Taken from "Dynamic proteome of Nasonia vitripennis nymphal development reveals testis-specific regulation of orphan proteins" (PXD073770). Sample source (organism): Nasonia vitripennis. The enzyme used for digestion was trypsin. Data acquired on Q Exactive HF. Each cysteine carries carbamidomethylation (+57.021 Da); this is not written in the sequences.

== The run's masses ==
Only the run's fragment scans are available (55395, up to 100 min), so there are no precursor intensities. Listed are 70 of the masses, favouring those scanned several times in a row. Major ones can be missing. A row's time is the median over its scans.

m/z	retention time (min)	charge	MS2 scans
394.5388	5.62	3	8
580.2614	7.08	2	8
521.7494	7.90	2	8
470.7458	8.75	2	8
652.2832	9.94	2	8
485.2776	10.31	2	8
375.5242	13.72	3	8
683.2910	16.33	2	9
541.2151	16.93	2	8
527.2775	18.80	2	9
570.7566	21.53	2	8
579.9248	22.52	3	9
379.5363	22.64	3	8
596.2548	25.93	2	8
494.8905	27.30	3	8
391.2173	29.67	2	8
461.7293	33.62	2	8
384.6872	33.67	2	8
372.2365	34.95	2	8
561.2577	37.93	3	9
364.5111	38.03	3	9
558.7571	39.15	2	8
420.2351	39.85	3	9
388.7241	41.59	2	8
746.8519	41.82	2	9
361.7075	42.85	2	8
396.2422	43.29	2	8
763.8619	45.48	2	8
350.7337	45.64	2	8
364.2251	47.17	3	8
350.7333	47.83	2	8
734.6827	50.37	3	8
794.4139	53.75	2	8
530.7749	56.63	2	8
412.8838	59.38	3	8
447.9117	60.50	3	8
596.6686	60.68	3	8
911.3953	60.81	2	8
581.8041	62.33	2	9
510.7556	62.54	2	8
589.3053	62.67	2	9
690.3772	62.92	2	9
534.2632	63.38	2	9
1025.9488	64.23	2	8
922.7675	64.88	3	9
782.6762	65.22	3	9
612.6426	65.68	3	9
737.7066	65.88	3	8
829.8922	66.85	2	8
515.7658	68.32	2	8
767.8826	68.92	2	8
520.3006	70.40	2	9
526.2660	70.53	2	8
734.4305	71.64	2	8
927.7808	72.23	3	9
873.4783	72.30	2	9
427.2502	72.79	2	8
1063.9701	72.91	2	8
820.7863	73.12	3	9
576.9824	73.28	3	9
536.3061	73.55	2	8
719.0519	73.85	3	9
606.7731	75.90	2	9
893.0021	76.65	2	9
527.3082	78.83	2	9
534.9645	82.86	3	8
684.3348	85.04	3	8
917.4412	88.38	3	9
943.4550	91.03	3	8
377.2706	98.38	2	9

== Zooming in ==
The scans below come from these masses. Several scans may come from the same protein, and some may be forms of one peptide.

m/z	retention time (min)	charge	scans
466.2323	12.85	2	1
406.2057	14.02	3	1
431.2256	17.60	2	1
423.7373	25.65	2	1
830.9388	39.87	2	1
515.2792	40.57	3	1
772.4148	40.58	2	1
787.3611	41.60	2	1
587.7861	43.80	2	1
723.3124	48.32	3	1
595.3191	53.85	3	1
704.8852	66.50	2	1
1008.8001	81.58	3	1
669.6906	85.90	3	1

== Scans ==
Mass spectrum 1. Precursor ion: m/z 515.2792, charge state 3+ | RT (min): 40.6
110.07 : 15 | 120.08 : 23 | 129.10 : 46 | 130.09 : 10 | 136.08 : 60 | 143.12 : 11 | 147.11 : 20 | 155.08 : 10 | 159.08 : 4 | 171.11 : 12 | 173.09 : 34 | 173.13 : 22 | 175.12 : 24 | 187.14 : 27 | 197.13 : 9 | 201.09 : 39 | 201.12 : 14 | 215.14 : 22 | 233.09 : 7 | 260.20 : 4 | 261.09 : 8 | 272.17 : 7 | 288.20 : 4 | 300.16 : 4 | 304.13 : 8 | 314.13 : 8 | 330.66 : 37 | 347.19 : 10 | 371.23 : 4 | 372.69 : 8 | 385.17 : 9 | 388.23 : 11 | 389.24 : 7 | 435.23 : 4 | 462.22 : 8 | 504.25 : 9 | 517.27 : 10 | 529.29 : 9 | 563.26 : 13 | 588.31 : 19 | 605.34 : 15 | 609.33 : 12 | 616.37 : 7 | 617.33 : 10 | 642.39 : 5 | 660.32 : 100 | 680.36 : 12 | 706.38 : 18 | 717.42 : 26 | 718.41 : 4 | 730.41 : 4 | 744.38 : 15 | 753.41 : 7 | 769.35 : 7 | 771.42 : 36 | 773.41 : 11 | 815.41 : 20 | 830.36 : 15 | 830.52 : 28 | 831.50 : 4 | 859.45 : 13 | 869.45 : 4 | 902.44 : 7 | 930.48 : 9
What each peak is: 147.11 is y(1) +K | 347.19 is y(3) +AE | 462.22 is y(4) +D | 563.26 is y(5) +T | 660.32 is y(6) +P | 330.66 is y(6) 2+ | 773.41 is y(7) +I | 902.44 is y(8) +E | 529.29 is b(5) | 771.42 is b(7) +IE | 129.10 is y(1)-H2O | 130.09 is y(1)-NH3 | 753.41 is b(7)-H2O | 314.13 is internal PTD | 385.17 is internal PTDA
First choice: LKGETIEIPTDAEK (confident)

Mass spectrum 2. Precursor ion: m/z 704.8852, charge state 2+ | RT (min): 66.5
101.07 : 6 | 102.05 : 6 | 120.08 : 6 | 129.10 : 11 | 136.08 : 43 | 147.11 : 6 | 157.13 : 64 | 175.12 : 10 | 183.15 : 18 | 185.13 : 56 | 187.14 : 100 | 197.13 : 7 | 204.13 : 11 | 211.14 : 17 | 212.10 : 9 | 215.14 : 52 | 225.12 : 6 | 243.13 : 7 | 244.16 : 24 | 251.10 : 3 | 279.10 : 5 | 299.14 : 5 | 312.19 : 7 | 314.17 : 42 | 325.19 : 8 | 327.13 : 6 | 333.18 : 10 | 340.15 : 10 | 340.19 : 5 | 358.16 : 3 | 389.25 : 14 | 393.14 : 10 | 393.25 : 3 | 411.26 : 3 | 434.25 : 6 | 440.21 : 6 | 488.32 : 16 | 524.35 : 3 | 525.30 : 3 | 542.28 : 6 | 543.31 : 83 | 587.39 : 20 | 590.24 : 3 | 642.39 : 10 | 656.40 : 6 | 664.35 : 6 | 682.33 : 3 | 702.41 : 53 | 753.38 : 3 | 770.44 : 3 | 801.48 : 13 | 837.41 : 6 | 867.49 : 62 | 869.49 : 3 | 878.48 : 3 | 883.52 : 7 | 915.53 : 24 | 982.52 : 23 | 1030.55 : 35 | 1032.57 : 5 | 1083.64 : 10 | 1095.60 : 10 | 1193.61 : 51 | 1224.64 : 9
What each peak is: 147.11 is y(1) +K | 204.13 is y(2) +G | 333.18 is y(3) +E | 543.31 is y(5) +PI | 656.40 is y(6) +I | 770.44 is y(7) +N | 867.49 is y(8) +P | 434.25 is y(8) 2+ | 982.52 is y(9) +D | 1095.60 is y(10) +I | 1224.64 is y(11) +E | 185.13 is b(2) +AI | 314.17 is b(3) +E | 542.28 is b(5) +ID | 129.10 is y(1)-H2O | 525.30 is y(5)-H2O | 157.13 is a(2) | 325.19 is internal PNI | 327.13 is internal DPN | 340.15 is internal EID-H2O | 340.19 is internal PIE | 358.16 is internal EID | 440.21 is internal IDPN | 102.05 is Imm-E
First choice: AIEIDPNIPIEGK (confident)
Likely interfering peptide: TLYDNVDVVTIR (2+, m/z 704.38): 175.12 is y(1) | 215.14 is b(2) | 389.25 is y(3) | 488.32 is y(4) | 587.39 is y(5) | 702.41 is y(6) | 801.48 is y(7) | 915.53 is y(8) | 1030.55 is y(9) | 1193.61 is y(10)

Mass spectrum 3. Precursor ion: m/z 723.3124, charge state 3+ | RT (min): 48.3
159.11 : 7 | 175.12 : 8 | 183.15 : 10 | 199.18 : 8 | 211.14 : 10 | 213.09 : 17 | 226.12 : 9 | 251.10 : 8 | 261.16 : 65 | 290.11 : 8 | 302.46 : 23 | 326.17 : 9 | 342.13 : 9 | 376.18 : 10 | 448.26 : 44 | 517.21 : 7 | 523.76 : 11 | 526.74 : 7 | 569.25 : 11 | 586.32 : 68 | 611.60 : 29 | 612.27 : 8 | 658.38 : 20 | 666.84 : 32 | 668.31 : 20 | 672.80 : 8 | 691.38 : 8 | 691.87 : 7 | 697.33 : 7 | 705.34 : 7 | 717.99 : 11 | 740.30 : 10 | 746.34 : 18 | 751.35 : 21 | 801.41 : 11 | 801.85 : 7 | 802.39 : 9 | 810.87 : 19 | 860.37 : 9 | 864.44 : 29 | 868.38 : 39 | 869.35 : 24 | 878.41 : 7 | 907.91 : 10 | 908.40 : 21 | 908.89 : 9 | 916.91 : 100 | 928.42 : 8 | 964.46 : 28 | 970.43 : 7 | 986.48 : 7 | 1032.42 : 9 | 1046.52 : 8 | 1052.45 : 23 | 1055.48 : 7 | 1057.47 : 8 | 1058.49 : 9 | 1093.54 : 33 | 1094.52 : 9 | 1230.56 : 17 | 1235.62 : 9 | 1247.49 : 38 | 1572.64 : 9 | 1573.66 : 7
What each peak is: 261.16 is y(2) +NK | 376.18 is y(3) +D | 586.32 is y(5) +PL | 801.41 is y(7) +SQ | 964.46 is y(8) +Y | 1230.56 is y(10) +HE | 746.34 is y(13) 2+ +GGF | 810.87 is y(14) 2+ +E | 868.38 is y(15) 2+ +D | 916.91 is y(16) 2+ +P | 611.60 is y(16) 3+ | 907.91 is y(16)-H2O 2+ | 908.40 is y(16)-NH3 2+ | 183.15 is internal PL-CO | 211.14 is internal PL | 213.09 is internal PD | 226.12 is internal QP | 251.10 is internal YS | 326.17 is internal PLD | 342.13 is internal PDE
First choice: GDYPDEGGFHEYSQPLDNK (confident)

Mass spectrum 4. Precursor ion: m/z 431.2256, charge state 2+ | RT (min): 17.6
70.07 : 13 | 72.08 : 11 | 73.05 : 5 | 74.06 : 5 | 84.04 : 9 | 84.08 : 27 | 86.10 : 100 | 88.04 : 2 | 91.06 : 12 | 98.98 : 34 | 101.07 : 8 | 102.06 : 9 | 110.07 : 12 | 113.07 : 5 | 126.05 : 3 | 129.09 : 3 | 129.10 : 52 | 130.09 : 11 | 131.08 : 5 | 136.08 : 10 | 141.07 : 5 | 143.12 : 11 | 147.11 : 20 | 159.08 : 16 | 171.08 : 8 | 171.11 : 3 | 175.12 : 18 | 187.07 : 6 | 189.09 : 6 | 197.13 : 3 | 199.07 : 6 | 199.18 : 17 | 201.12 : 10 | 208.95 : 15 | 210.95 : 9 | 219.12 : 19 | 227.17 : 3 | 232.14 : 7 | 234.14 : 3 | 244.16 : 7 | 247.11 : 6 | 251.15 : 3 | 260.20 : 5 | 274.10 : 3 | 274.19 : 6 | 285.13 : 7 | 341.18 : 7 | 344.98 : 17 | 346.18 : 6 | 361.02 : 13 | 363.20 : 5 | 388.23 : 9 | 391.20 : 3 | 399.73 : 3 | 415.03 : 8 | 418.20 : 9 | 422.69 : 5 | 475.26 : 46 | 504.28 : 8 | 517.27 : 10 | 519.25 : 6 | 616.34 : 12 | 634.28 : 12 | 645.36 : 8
What each peak is: 175.12 is y(1) +R | 274.19 is y(2) +V | 388.23 is y(3) +N | 475.26 is y(4) +S | 645.36 is y(6) +GL | 274.10 is b(3) +ESG | 199.07 is b(2)-H2O | 102.06 is a(1) | 189.09 is a(2) | 72.08 is Imm-V | 84.04 is Imm-E-H2O | 86.10 is Imm-L/I
First choice: ESGLSNVR (confident)

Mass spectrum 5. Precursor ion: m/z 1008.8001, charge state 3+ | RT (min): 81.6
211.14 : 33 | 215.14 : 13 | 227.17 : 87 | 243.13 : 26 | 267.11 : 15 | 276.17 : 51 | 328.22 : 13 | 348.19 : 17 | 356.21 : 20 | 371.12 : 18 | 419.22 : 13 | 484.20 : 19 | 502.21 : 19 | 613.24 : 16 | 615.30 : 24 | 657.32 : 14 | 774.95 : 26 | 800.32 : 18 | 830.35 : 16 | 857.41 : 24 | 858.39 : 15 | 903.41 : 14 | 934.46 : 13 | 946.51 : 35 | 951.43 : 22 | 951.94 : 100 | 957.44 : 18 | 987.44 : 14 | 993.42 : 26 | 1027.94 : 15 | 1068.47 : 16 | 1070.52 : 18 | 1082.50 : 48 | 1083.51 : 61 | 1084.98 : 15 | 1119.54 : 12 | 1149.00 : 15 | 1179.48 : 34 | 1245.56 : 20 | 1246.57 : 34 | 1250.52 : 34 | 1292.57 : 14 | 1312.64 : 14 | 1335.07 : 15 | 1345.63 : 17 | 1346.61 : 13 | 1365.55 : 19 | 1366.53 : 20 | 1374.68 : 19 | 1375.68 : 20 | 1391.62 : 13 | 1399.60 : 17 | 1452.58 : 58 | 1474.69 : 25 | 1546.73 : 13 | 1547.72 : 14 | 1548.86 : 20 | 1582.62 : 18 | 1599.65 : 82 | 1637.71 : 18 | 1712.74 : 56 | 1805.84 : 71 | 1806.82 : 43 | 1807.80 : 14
What each peak is: 348.19 is y(3) +SNK | 419.22 is y(4) +A | 830.35 is y(7) +NCH | 993.42 is y(8) +Y | 1179.48 is y(10) +GE | 1250.52 is y(11) +A | 1365.55 is y(12) +D | 1452.58 is y(13) +S | 1599.65 is y(14) +F | 800.32 is y(14) 2+ | 1712.74 is y(15) +I | 1027.94 is y(18) 2+ +ENV | 1149.00 is y(20) 2+ +EI | 1335.07 is y(24) 2+ | 1399.60 is y(25) 2+ +E | 227.17 is b(2) +IL | 356.21 is b(3) +E | 615.30 is b(6) +SGD | 857.41 is b(8) +LE | 1312.64 is b(12) | 1582.62 is y(14)-NH3 | 328.22 is a(3)
First choice: ILESGDLEIENVIFSDAGEYNCHASNK (confident)

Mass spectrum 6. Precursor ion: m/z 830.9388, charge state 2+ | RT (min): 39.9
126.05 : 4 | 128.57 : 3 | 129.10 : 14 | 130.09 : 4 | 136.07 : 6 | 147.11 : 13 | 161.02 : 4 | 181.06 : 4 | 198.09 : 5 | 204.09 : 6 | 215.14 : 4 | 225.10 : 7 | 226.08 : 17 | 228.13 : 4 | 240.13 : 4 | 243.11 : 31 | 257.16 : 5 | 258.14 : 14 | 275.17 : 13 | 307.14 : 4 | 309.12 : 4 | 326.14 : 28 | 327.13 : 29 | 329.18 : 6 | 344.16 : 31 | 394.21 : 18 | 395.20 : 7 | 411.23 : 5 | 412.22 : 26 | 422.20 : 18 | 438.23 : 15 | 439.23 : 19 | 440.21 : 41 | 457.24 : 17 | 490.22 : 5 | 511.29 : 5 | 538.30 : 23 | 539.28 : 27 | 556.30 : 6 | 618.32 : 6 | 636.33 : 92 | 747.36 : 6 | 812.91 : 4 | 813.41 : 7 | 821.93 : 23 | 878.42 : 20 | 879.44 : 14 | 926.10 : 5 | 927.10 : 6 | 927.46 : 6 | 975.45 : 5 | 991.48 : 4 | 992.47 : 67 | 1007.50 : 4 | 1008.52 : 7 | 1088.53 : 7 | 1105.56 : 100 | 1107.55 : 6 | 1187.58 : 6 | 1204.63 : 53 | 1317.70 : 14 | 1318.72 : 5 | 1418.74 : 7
What each peak is: 147.11 is y(1) +K | 275.17 is y(2) +Q | 438.23 is y(3) +Y | 539.28 is y(4) +T | 636.33 is y(5) +P | 878.42 is y(7) +NQ | 992.47 is y(8) +N | 1105.56 is y(9) +I | 1204.63 is y(10) +V | 1317.70 is y(11) +L | 1418.74 is y(12) +T | 243.11 is b(2) +QN | 344.16 is b(3) +T | 457.24 is b(4) +L | 556.30 is b(5) +V | 129.10 is y(1)-H2O | 130.09 is y(1)-NH3 | 257.16 is y(2)-H2O | 258.14 is y(2)-NH3 | 618.32 is y(5)-H2O | 747.36 is y(6)-NH3 | 975.45 is y(8)-NH3 | 1088.53 is y(9)-NH3 | 1187.58 is y(10)-NH3 | 225.10 is b(2)-H2O | 226.08 is b(2)-NH3 | 326.14 is b(3)-H2O | 327.13 is b(3)-NH3 | 439.23 is b(4)-H2O | 440.21 is b(4)-NH3 | 538.30 is b(5)-H2O | 1008.52 is b(9)-NH3 | 821.93 is precursor-H2O 2+ | 215.14 is internal TL | 228.13 is internal IN | 329.18 is internal NTL | 490.22 is internal QPTY | 136.07 is Imm-Y
First choice: QNTLVINNQPTYQK (confident)

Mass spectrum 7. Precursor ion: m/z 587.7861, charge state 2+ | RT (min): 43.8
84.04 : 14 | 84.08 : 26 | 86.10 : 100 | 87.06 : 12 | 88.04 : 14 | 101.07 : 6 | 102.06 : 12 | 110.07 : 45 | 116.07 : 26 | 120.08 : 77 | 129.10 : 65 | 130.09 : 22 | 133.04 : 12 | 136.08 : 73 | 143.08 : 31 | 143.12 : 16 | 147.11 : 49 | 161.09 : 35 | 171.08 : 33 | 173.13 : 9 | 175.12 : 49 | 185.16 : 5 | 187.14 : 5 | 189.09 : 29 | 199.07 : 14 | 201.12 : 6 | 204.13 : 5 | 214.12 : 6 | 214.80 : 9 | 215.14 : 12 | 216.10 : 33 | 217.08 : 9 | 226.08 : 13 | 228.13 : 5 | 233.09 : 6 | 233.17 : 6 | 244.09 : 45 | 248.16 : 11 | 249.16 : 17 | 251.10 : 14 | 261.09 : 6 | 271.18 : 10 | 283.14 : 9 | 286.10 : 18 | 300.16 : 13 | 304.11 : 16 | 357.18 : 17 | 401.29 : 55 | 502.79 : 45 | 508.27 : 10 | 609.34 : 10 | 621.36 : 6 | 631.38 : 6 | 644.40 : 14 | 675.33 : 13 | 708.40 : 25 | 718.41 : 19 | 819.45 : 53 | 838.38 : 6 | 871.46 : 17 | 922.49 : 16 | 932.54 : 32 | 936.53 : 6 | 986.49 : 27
What each peak is: 147.11 is y(1) +K | 248.16 is y(2) +T | 508.27 is y(4) +M(+15.99)I | 621.36 is y(5) +L | 708.40 is y(6) +S | 871.46 is y(7) +Y | 986.49 is y(8) +D | 189.09 is b(2) +ST | 304.11 is b(3) +D | 129.10 is y(1)-H2O | 130.09 is y(1)-NH3 | 644.40 is y(6)-CH4SO | 922.49 is y(8)-CH4SO | 171.08 is b(2)-H2O | 286.10 is b(3)-H2O | 161.09 is a(2) | 84.08 is Imm-K-NH3 | 86.10 is Imm-L/I | 88.04 is Imm-D | 136.08 is Imm-Y
First choice: STDYSLM(+15.99)ITK (confident)
Likely interfering peptide: NELTSLNSGIK (2+, m/z 588.32): 244.09 is b(2) | 357.18 is b(3) | 631.38 is y(6) | 718.41 is y(7) | 819.45 is y(8) | 932.54 is y(9)

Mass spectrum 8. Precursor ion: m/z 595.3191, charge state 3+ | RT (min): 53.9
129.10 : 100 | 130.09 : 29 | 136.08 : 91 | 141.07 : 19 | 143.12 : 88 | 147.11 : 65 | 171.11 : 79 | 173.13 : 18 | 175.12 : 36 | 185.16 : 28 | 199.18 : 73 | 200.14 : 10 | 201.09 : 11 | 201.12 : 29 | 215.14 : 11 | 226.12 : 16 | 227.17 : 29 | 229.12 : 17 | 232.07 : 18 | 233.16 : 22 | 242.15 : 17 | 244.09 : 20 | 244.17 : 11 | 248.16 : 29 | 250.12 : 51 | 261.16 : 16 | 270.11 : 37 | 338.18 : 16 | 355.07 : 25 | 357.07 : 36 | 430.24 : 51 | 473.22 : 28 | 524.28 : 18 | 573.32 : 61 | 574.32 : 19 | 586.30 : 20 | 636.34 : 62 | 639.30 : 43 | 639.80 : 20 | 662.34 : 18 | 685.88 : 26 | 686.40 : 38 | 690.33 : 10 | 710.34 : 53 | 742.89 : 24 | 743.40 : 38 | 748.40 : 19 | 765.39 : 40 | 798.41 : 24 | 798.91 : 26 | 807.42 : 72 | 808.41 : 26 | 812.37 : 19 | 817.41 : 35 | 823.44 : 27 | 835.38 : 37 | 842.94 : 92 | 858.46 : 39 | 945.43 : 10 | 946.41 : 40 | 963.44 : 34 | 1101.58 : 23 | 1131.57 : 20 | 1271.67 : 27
What each peak is: 147.11 is y(1) +K | 248.16 is y(2) +T | 573.32 is y(5) +PDL | 686.40 is y(6) +I | 858.46 is y(8) +GD | 1101.58 is y(10) +DK | 1271.67 is y(12) +GI | 636.34 is y(12) 2+ | 685.88 is y(13) 2+ +V | 742.89 is y(14) 2+ +N | 807.42 is y(15) 2+ +E | 842.94 is y(16) 2+ +A | 171.11 is b(2) +VA | 129.10 is y(1)-H2O | 130.09 is y(1)-NH3 | 798.91 is y(15)-NH3 2+ | 143.12 is a(2) | 743.40 is y(14) 2+ isotope
First choice: VAENVGIDKGDIPDLTK (confident)

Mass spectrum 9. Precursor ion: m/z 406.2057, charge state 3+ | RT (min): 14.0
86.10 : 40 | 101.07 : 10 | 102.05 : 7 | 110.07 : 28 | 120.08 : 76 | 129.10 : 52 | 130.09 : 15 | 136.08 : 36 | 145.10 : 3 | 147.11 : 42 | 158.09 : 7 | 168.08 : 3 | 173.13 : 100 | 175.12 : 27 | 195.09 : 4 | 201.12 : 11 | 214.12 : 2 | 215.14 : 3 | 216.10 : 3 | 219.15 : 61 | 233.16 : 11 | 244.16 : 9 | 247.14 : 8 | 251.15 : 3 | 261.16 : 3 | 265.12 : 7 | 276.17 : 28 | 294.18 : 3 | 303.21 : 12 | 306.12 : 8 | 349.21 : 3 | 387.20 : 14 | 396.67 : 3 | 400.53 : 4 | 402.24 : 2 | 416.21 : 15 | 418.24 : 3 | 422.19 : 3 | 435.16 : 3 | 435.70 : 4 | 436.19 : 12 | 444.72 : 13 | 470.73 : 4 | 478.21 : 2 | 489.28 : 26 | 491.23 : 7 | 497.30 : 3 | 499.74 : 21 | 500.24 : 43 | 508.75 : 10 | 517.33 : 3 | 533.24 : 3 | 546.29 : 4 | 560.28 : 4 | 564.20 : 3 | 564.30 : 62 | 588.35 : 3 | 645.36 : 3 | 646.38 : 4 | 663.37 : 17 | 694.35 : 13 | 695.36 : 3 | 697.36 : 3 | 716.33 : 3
What each peak is: 147.11 is y(1) +K | 303.21 is y(2) +R | 418.24 is y(3) +D | 694.35 is y(5) +EF | 416.21 is y(6) 2+ +H | 444.72 is y(7) 2+ +G | 508.75 is y(8) 2+ +Q | 201.12 is b(2) +SL | 129.10 is y(1)-H2O | 130.09 is y(1)-NH3 | 499.74 is y(8)-H2O 2+ | 500.24 is y(8)-NH3 2+ | 173.13 is a(2) | 400.53 is precursor-NH3 3+ | 195.09 is internal GH | 86.10 is Imm-L/I | 101.07 is Imm-Q | 102.05 is Imm-E | 110.07 is Imm-H | 120.08 is Imm-F
First choice: SLQGHEFDRK (confident)

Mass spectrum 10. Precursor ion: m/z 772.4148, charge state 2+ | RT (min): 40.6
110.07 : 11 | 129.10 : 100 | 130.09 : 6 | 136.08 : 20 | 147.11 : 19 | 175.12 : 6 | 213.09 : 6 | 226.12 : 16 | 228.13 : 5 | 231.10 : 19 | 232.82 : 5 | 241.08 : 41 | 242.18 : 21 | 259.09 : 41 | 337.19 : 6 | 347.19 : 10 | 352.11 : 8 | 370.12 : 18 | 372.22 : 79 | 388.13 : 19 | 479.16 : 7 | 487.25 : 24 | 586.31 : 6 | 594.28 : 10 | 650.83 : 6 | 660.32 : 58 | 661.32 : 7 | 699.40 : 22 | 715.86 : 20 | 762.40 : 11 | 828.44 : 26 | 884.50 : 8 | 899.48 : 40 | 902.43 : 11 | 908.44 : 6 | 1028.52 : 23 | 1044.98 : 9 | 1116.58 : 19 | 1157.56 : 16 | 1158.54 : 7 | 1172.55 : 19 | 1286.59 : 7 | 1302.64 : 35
Same neutral mass as scan 1, in a different charge state and at about the same time. The peaks in common include that scan's y(1), y(3), y(6) and y(8).
What each peak is: 147.11 is y(1) +K | 347.19 is y(3) +AE | 660.32 is y(6) +PTD | 902.43 is y(8) +EI | 1116.58 is y(10) +TI | 1302.64 is y(12) +GE | 715.86 is y(13) 2+ +K | 242.18 is b(2) +LK | 884.50 is b(8) | 129.10 is y(1)-H2O | 130.09 is y(1)-NH3
First choice: LKGETIEIPTDAEK (confident)

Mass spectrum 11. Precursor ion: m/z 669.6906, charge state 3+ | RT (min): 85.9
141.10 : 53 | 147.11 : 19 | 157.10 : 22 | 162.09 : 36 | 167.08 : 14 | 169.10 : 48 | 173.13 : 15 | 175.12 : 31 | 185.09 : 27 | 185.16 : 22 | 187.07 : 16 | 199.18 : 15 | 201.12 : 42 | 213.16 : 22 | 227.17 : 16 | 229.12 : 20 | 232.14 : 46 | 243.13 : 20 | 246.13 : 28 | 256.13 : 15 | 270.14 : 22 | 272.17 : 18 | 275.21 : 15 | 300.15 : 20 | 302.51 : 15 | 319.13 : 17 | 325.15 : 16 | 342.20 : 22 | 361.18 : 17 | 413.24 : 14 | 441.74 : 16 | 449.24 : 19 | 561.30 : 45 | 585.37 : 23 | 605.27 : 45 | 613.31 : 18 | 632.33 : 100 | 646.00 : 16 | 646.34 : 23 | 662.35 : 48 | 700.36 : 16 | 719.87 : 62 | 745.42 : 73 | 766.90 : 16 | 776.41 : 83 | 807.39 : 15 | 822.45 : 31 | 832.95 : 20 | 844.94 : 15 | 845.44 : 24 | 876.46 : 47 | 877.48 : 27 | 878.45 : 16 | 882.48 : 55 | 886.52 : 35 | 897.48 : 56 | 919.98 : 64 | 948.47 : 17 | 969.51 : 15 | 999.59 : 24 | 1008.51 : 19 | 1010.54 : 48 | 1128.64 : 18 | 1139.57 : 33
What each peak is: 175.12 is y(1) +R | 232.14 is y(2) +G | 361.18 is y(3) +E | 561.30 is y(5) +SL | 632.33 is y(6) +A | 745.42 is y(7) +L | 882.48 is y(8) +H | 441.74 is y(8) 2+ | 1010.54 is y(9) +Q | 1139.57 is y(10) +E | 662.35 is y(12) 2+ +AL | 719.87 is y(13) 2+ +D | 776.41 is y(14) 2+ +L | 832.95 is y(15) 2+ +L | 876.46 is y(16) 2+ +S | 919.98 is y(17) 2+ +S | 646.00 is y(18) 3+ +P | 169.10 is b(2) +AP | 256.13 is b(3) +S | 325.15 is b(4)-H2O | 141.10 is a(2) | 157.10 is internal PS-CO | 167.08 is internal PS-H2O | 173.13 is internal SL-CO | 185.09 is internal PS | 187.07 is internal DA | 199.18 is internal LL-CO | 201.12 is internal SL | 227.17 is internal LL | 229.12 is internal LD | 243.13 is internal LE | 300.15 is internal LDA | 342.20 is internal LLD | 413.24 is internal LLDA | 646.34 is y(18) 3+ isotope
First choice: APSSLLDALEQHLASLEGR (confident)

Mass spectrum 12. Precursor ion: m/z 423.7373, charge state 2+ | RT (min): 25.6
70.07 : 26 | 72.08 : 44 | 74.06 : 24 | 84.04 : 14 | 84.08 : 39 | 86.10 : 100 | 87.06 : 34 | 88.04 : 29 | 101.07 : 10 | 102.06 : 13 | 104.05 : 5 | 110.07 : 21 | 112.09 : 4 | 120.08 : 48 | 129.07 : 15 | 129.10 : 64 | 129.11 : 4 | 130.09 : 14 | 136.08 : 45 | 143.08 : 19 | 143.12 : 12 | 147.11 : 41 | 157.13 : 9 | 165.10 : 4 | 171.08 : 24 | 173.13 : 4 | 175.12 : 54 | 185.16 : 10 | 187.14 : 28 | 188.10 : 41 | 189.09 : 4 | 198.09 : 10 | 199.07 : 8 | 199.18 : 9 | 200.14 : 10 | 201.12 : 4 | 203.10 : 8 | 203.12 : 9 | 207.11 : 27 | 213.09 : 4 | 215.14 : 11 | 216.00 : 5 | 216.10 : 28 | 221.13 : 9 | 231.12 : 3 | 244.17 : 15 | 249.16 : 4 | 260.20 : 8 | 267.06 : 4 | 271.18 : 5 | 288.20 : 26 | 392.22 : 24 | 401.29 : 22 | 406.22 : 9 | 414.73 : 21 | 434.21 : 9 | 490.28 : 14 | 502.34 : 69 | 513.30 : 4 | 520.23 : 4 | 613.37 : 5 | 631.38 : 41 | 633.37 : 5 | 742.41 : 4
What each peak is: 175.12 is y(1) +R | 288.20 is y(2) +L | 401.29 is y(3) +I | 502.34 is y(4) +T | 631.38 is y(5) +E | 216.10 is b(2) +NT | 271.18 is y(2)-NH3 | 613.37 is y(5)-H2O | 198.09 is b(2)-H2O | 199.07 is b(2)-NH3 | 87.06 is a(1) | 188.10 is a(2) | 414.73 is precursor-H2O 2+ | 74.06 is Imm-T | 84.04 is Imm-E-H2O | 86.10 is Imm-L/I | 102.06 is Imm-E | 112.09 is Imm-R-NH3 | 129.11 is Imm-R
First choice: NTETILR (confident)

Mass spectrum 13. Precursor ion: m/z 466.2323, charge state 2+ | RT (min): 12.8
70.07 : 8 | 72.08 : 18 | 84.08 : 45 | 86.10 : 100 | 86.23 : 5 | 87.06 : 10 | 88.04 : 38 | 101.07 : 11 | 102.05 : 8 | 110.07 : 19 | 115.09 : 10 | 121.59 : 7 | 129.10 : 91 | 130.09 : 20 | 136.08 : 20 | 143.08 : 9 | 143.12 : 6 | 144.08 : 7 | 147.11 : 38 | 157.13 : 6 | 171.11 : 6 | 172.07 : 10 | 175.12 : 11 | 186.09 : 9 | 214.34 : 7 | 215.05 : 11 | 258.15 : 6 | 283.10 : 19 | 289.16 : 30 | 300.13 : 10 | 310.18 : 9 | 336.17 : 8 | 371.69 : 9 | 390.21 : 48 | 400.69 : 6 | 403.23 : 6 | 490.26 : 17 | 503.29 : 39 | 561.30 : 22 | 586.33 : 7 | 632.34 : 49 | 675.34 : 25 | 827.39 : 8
What each peak is: 175.12 is y(1) +R | 289.16 is y(3) +GG | 390.21 is y(4) +T | 503.29 is y(5) +L | 632.34 is y(6) +E | 172.07 is b(2) +NG | 300.13 is b(3) +Q | 371.69 is y(7)-H2O 2+ | 400.69 is y(8)-NH3 2+ | 283.10 is b(3)-NH3 | 87.06 is a(1) | 144.08 is a(2) | 186.09 is internal GQ | 86.10 is Imm-L/I | 101.07 is Imm-Q | 102.05 is Imm-E
First choice: NGQELTGGR (confident)

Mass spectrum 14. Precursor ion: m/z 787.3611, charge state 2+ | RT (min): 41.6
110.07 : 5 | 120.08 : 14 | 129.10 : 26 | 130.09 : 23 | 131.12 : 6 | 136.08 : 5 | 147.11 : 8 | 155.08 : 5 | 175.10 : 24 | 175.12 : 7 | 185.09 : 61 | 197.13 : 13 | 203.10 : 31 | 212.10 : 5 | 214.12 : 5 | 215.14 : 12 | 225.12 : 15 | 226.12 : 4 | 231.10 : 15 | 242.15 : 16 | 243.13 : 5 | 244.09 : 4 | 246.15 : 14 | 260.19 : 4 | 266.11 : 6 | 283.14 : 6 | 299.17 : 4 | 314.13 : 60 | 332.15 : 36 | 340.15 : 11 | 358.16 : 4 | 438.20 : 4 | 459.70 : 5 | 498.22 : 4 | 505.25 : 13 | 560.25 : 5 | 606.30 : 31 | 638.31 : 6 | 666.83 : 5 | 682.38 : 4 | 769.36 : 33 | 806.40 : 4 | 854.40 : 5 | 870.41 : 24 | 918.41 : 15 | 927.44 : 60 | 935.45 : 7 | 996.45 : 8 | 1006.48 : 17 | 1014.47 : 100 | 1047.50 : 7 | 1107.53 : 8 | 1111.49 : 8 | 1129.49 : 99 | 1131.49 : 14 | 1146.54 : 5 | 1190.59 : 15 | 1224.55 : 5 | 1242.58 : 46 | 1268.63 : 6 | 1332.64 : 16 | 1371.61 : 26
What each peak is: 175.12 is y(1) +R | 246.15 is y(2) +A | 505.25 is y(4) +CV | 606.30 is y(5) +T | 769.36 is y(6) +Y | 870.41 is y(7) +T | 927.44 is y(8) +G | 1014.47 is y(9) +S | 1129.49 is y(10) +D | 1242.58 is y(11) +L | 1371.61 is y(12) +E | 203.10 is b(2) +TT | 332.15 is b(3) +E | 560.25 is b(5) +LD | 996.45 is y(9)-H2O | 1111.49 is y(10)-H2O | 1224.55 is y(11)-H2O | 185.09 is b(2)-H2O | 314.13 is b(3)-H2O | 175.10 is a(2) | 215.14 is internal EL-CO | 225.12 is internal EL-H2O | 231.10 is internal TE | 243.13 is internal EL | 340.15 is internal ELD-H2O | 358.16 is internal ELD | 136.08 is Imm-Y
First choice: TTELDSGTYTCVAR (confident)
Likely interfering peptide: LQGPATAEEVNGM(+15.99)LK (2+, m/z 787.40): 147.11 is y(1) | 242.15 is b(2) | 260.19 is y(2) | 299.17 is b(3) | 806.40 is y(7) | 935.45 is y(8) | 1006.48 is y(9) | 1107.53 is y(10) | 1332.64 is y(13)

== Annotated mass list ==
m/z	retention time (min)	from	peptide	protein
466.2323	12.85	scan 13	NGQELTGGR	Neuroglian (A0A7M7TAD1)
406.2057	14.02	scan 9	SLQGHEFDRK	5'-nucleotidase (A0A7M7TCQ5)
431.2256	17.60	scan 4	ESGLSNVR	Neuroglian (A0A7M7TAD1)
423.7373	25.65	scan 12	NTETILR	5'-nucleotidase (A0A7M7TCQ5)
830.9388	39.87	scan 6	QNTLVINNQPTYQK	Neuroglian (A0A7M7TAD1)
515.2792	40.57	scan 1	LKGETIEIPTDAEK	Neuroglian (A0A7M7TAD1)
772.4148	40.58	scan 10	LKGETIEIPTDAEK	Neuroglian (A0A7M7TAD1)
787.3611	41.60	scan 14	TTELDSGTYTCVAR	Neuroglian (A0A7M7TAD1)
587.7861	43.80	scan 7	STDYSLM(+15.99)ITK	Neuroglian (A0A7M7TAD1)
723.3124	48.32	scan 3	GDYPDEGGFHEYSQPLDNK	Neuroglian (A0A7M7TAD1)
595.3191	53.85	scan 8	VAENVGIDKGDIPDLTK	ENTH domain-containing protein (A0A7M7Q937)
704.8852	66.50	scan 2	AIEIDPNIPIEGK	5'-nucleotidase (A0A7M7TCQ5)
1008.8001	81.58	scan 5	ILESGDLEIENVIFSDAGEYNCHASNK	Neuroglian (A0A7M7TAD1)
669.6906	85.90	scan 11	APSSLLDALEQHLASLEGR	ENTH domain-containing protein (A0A7M7Q937)

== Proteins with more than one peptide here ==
- Scans 1, 3, 4, 5, 6, 7, 10, 13 and 14: 8 peptides of Neuroglian (A0A7M7TAD1). These scans cover residues 462-470, 473-499, 568-591, 766-779, 1028-1035, 1056-1069 and 1166-1184 of its 1254 residues.
- Scans 2, 9 and 12: 3 peptides of 5'-nucleotidase (A0A7M7TCQ5). These scans cover residues 91-103, 117-126 and 248-254 of its 294 residues.
- Scans 8 and 11: 2 peptides of ENTH domain-containing protein (A0A7M7Q937). These scans cover residues 262-297 of its 882 residues.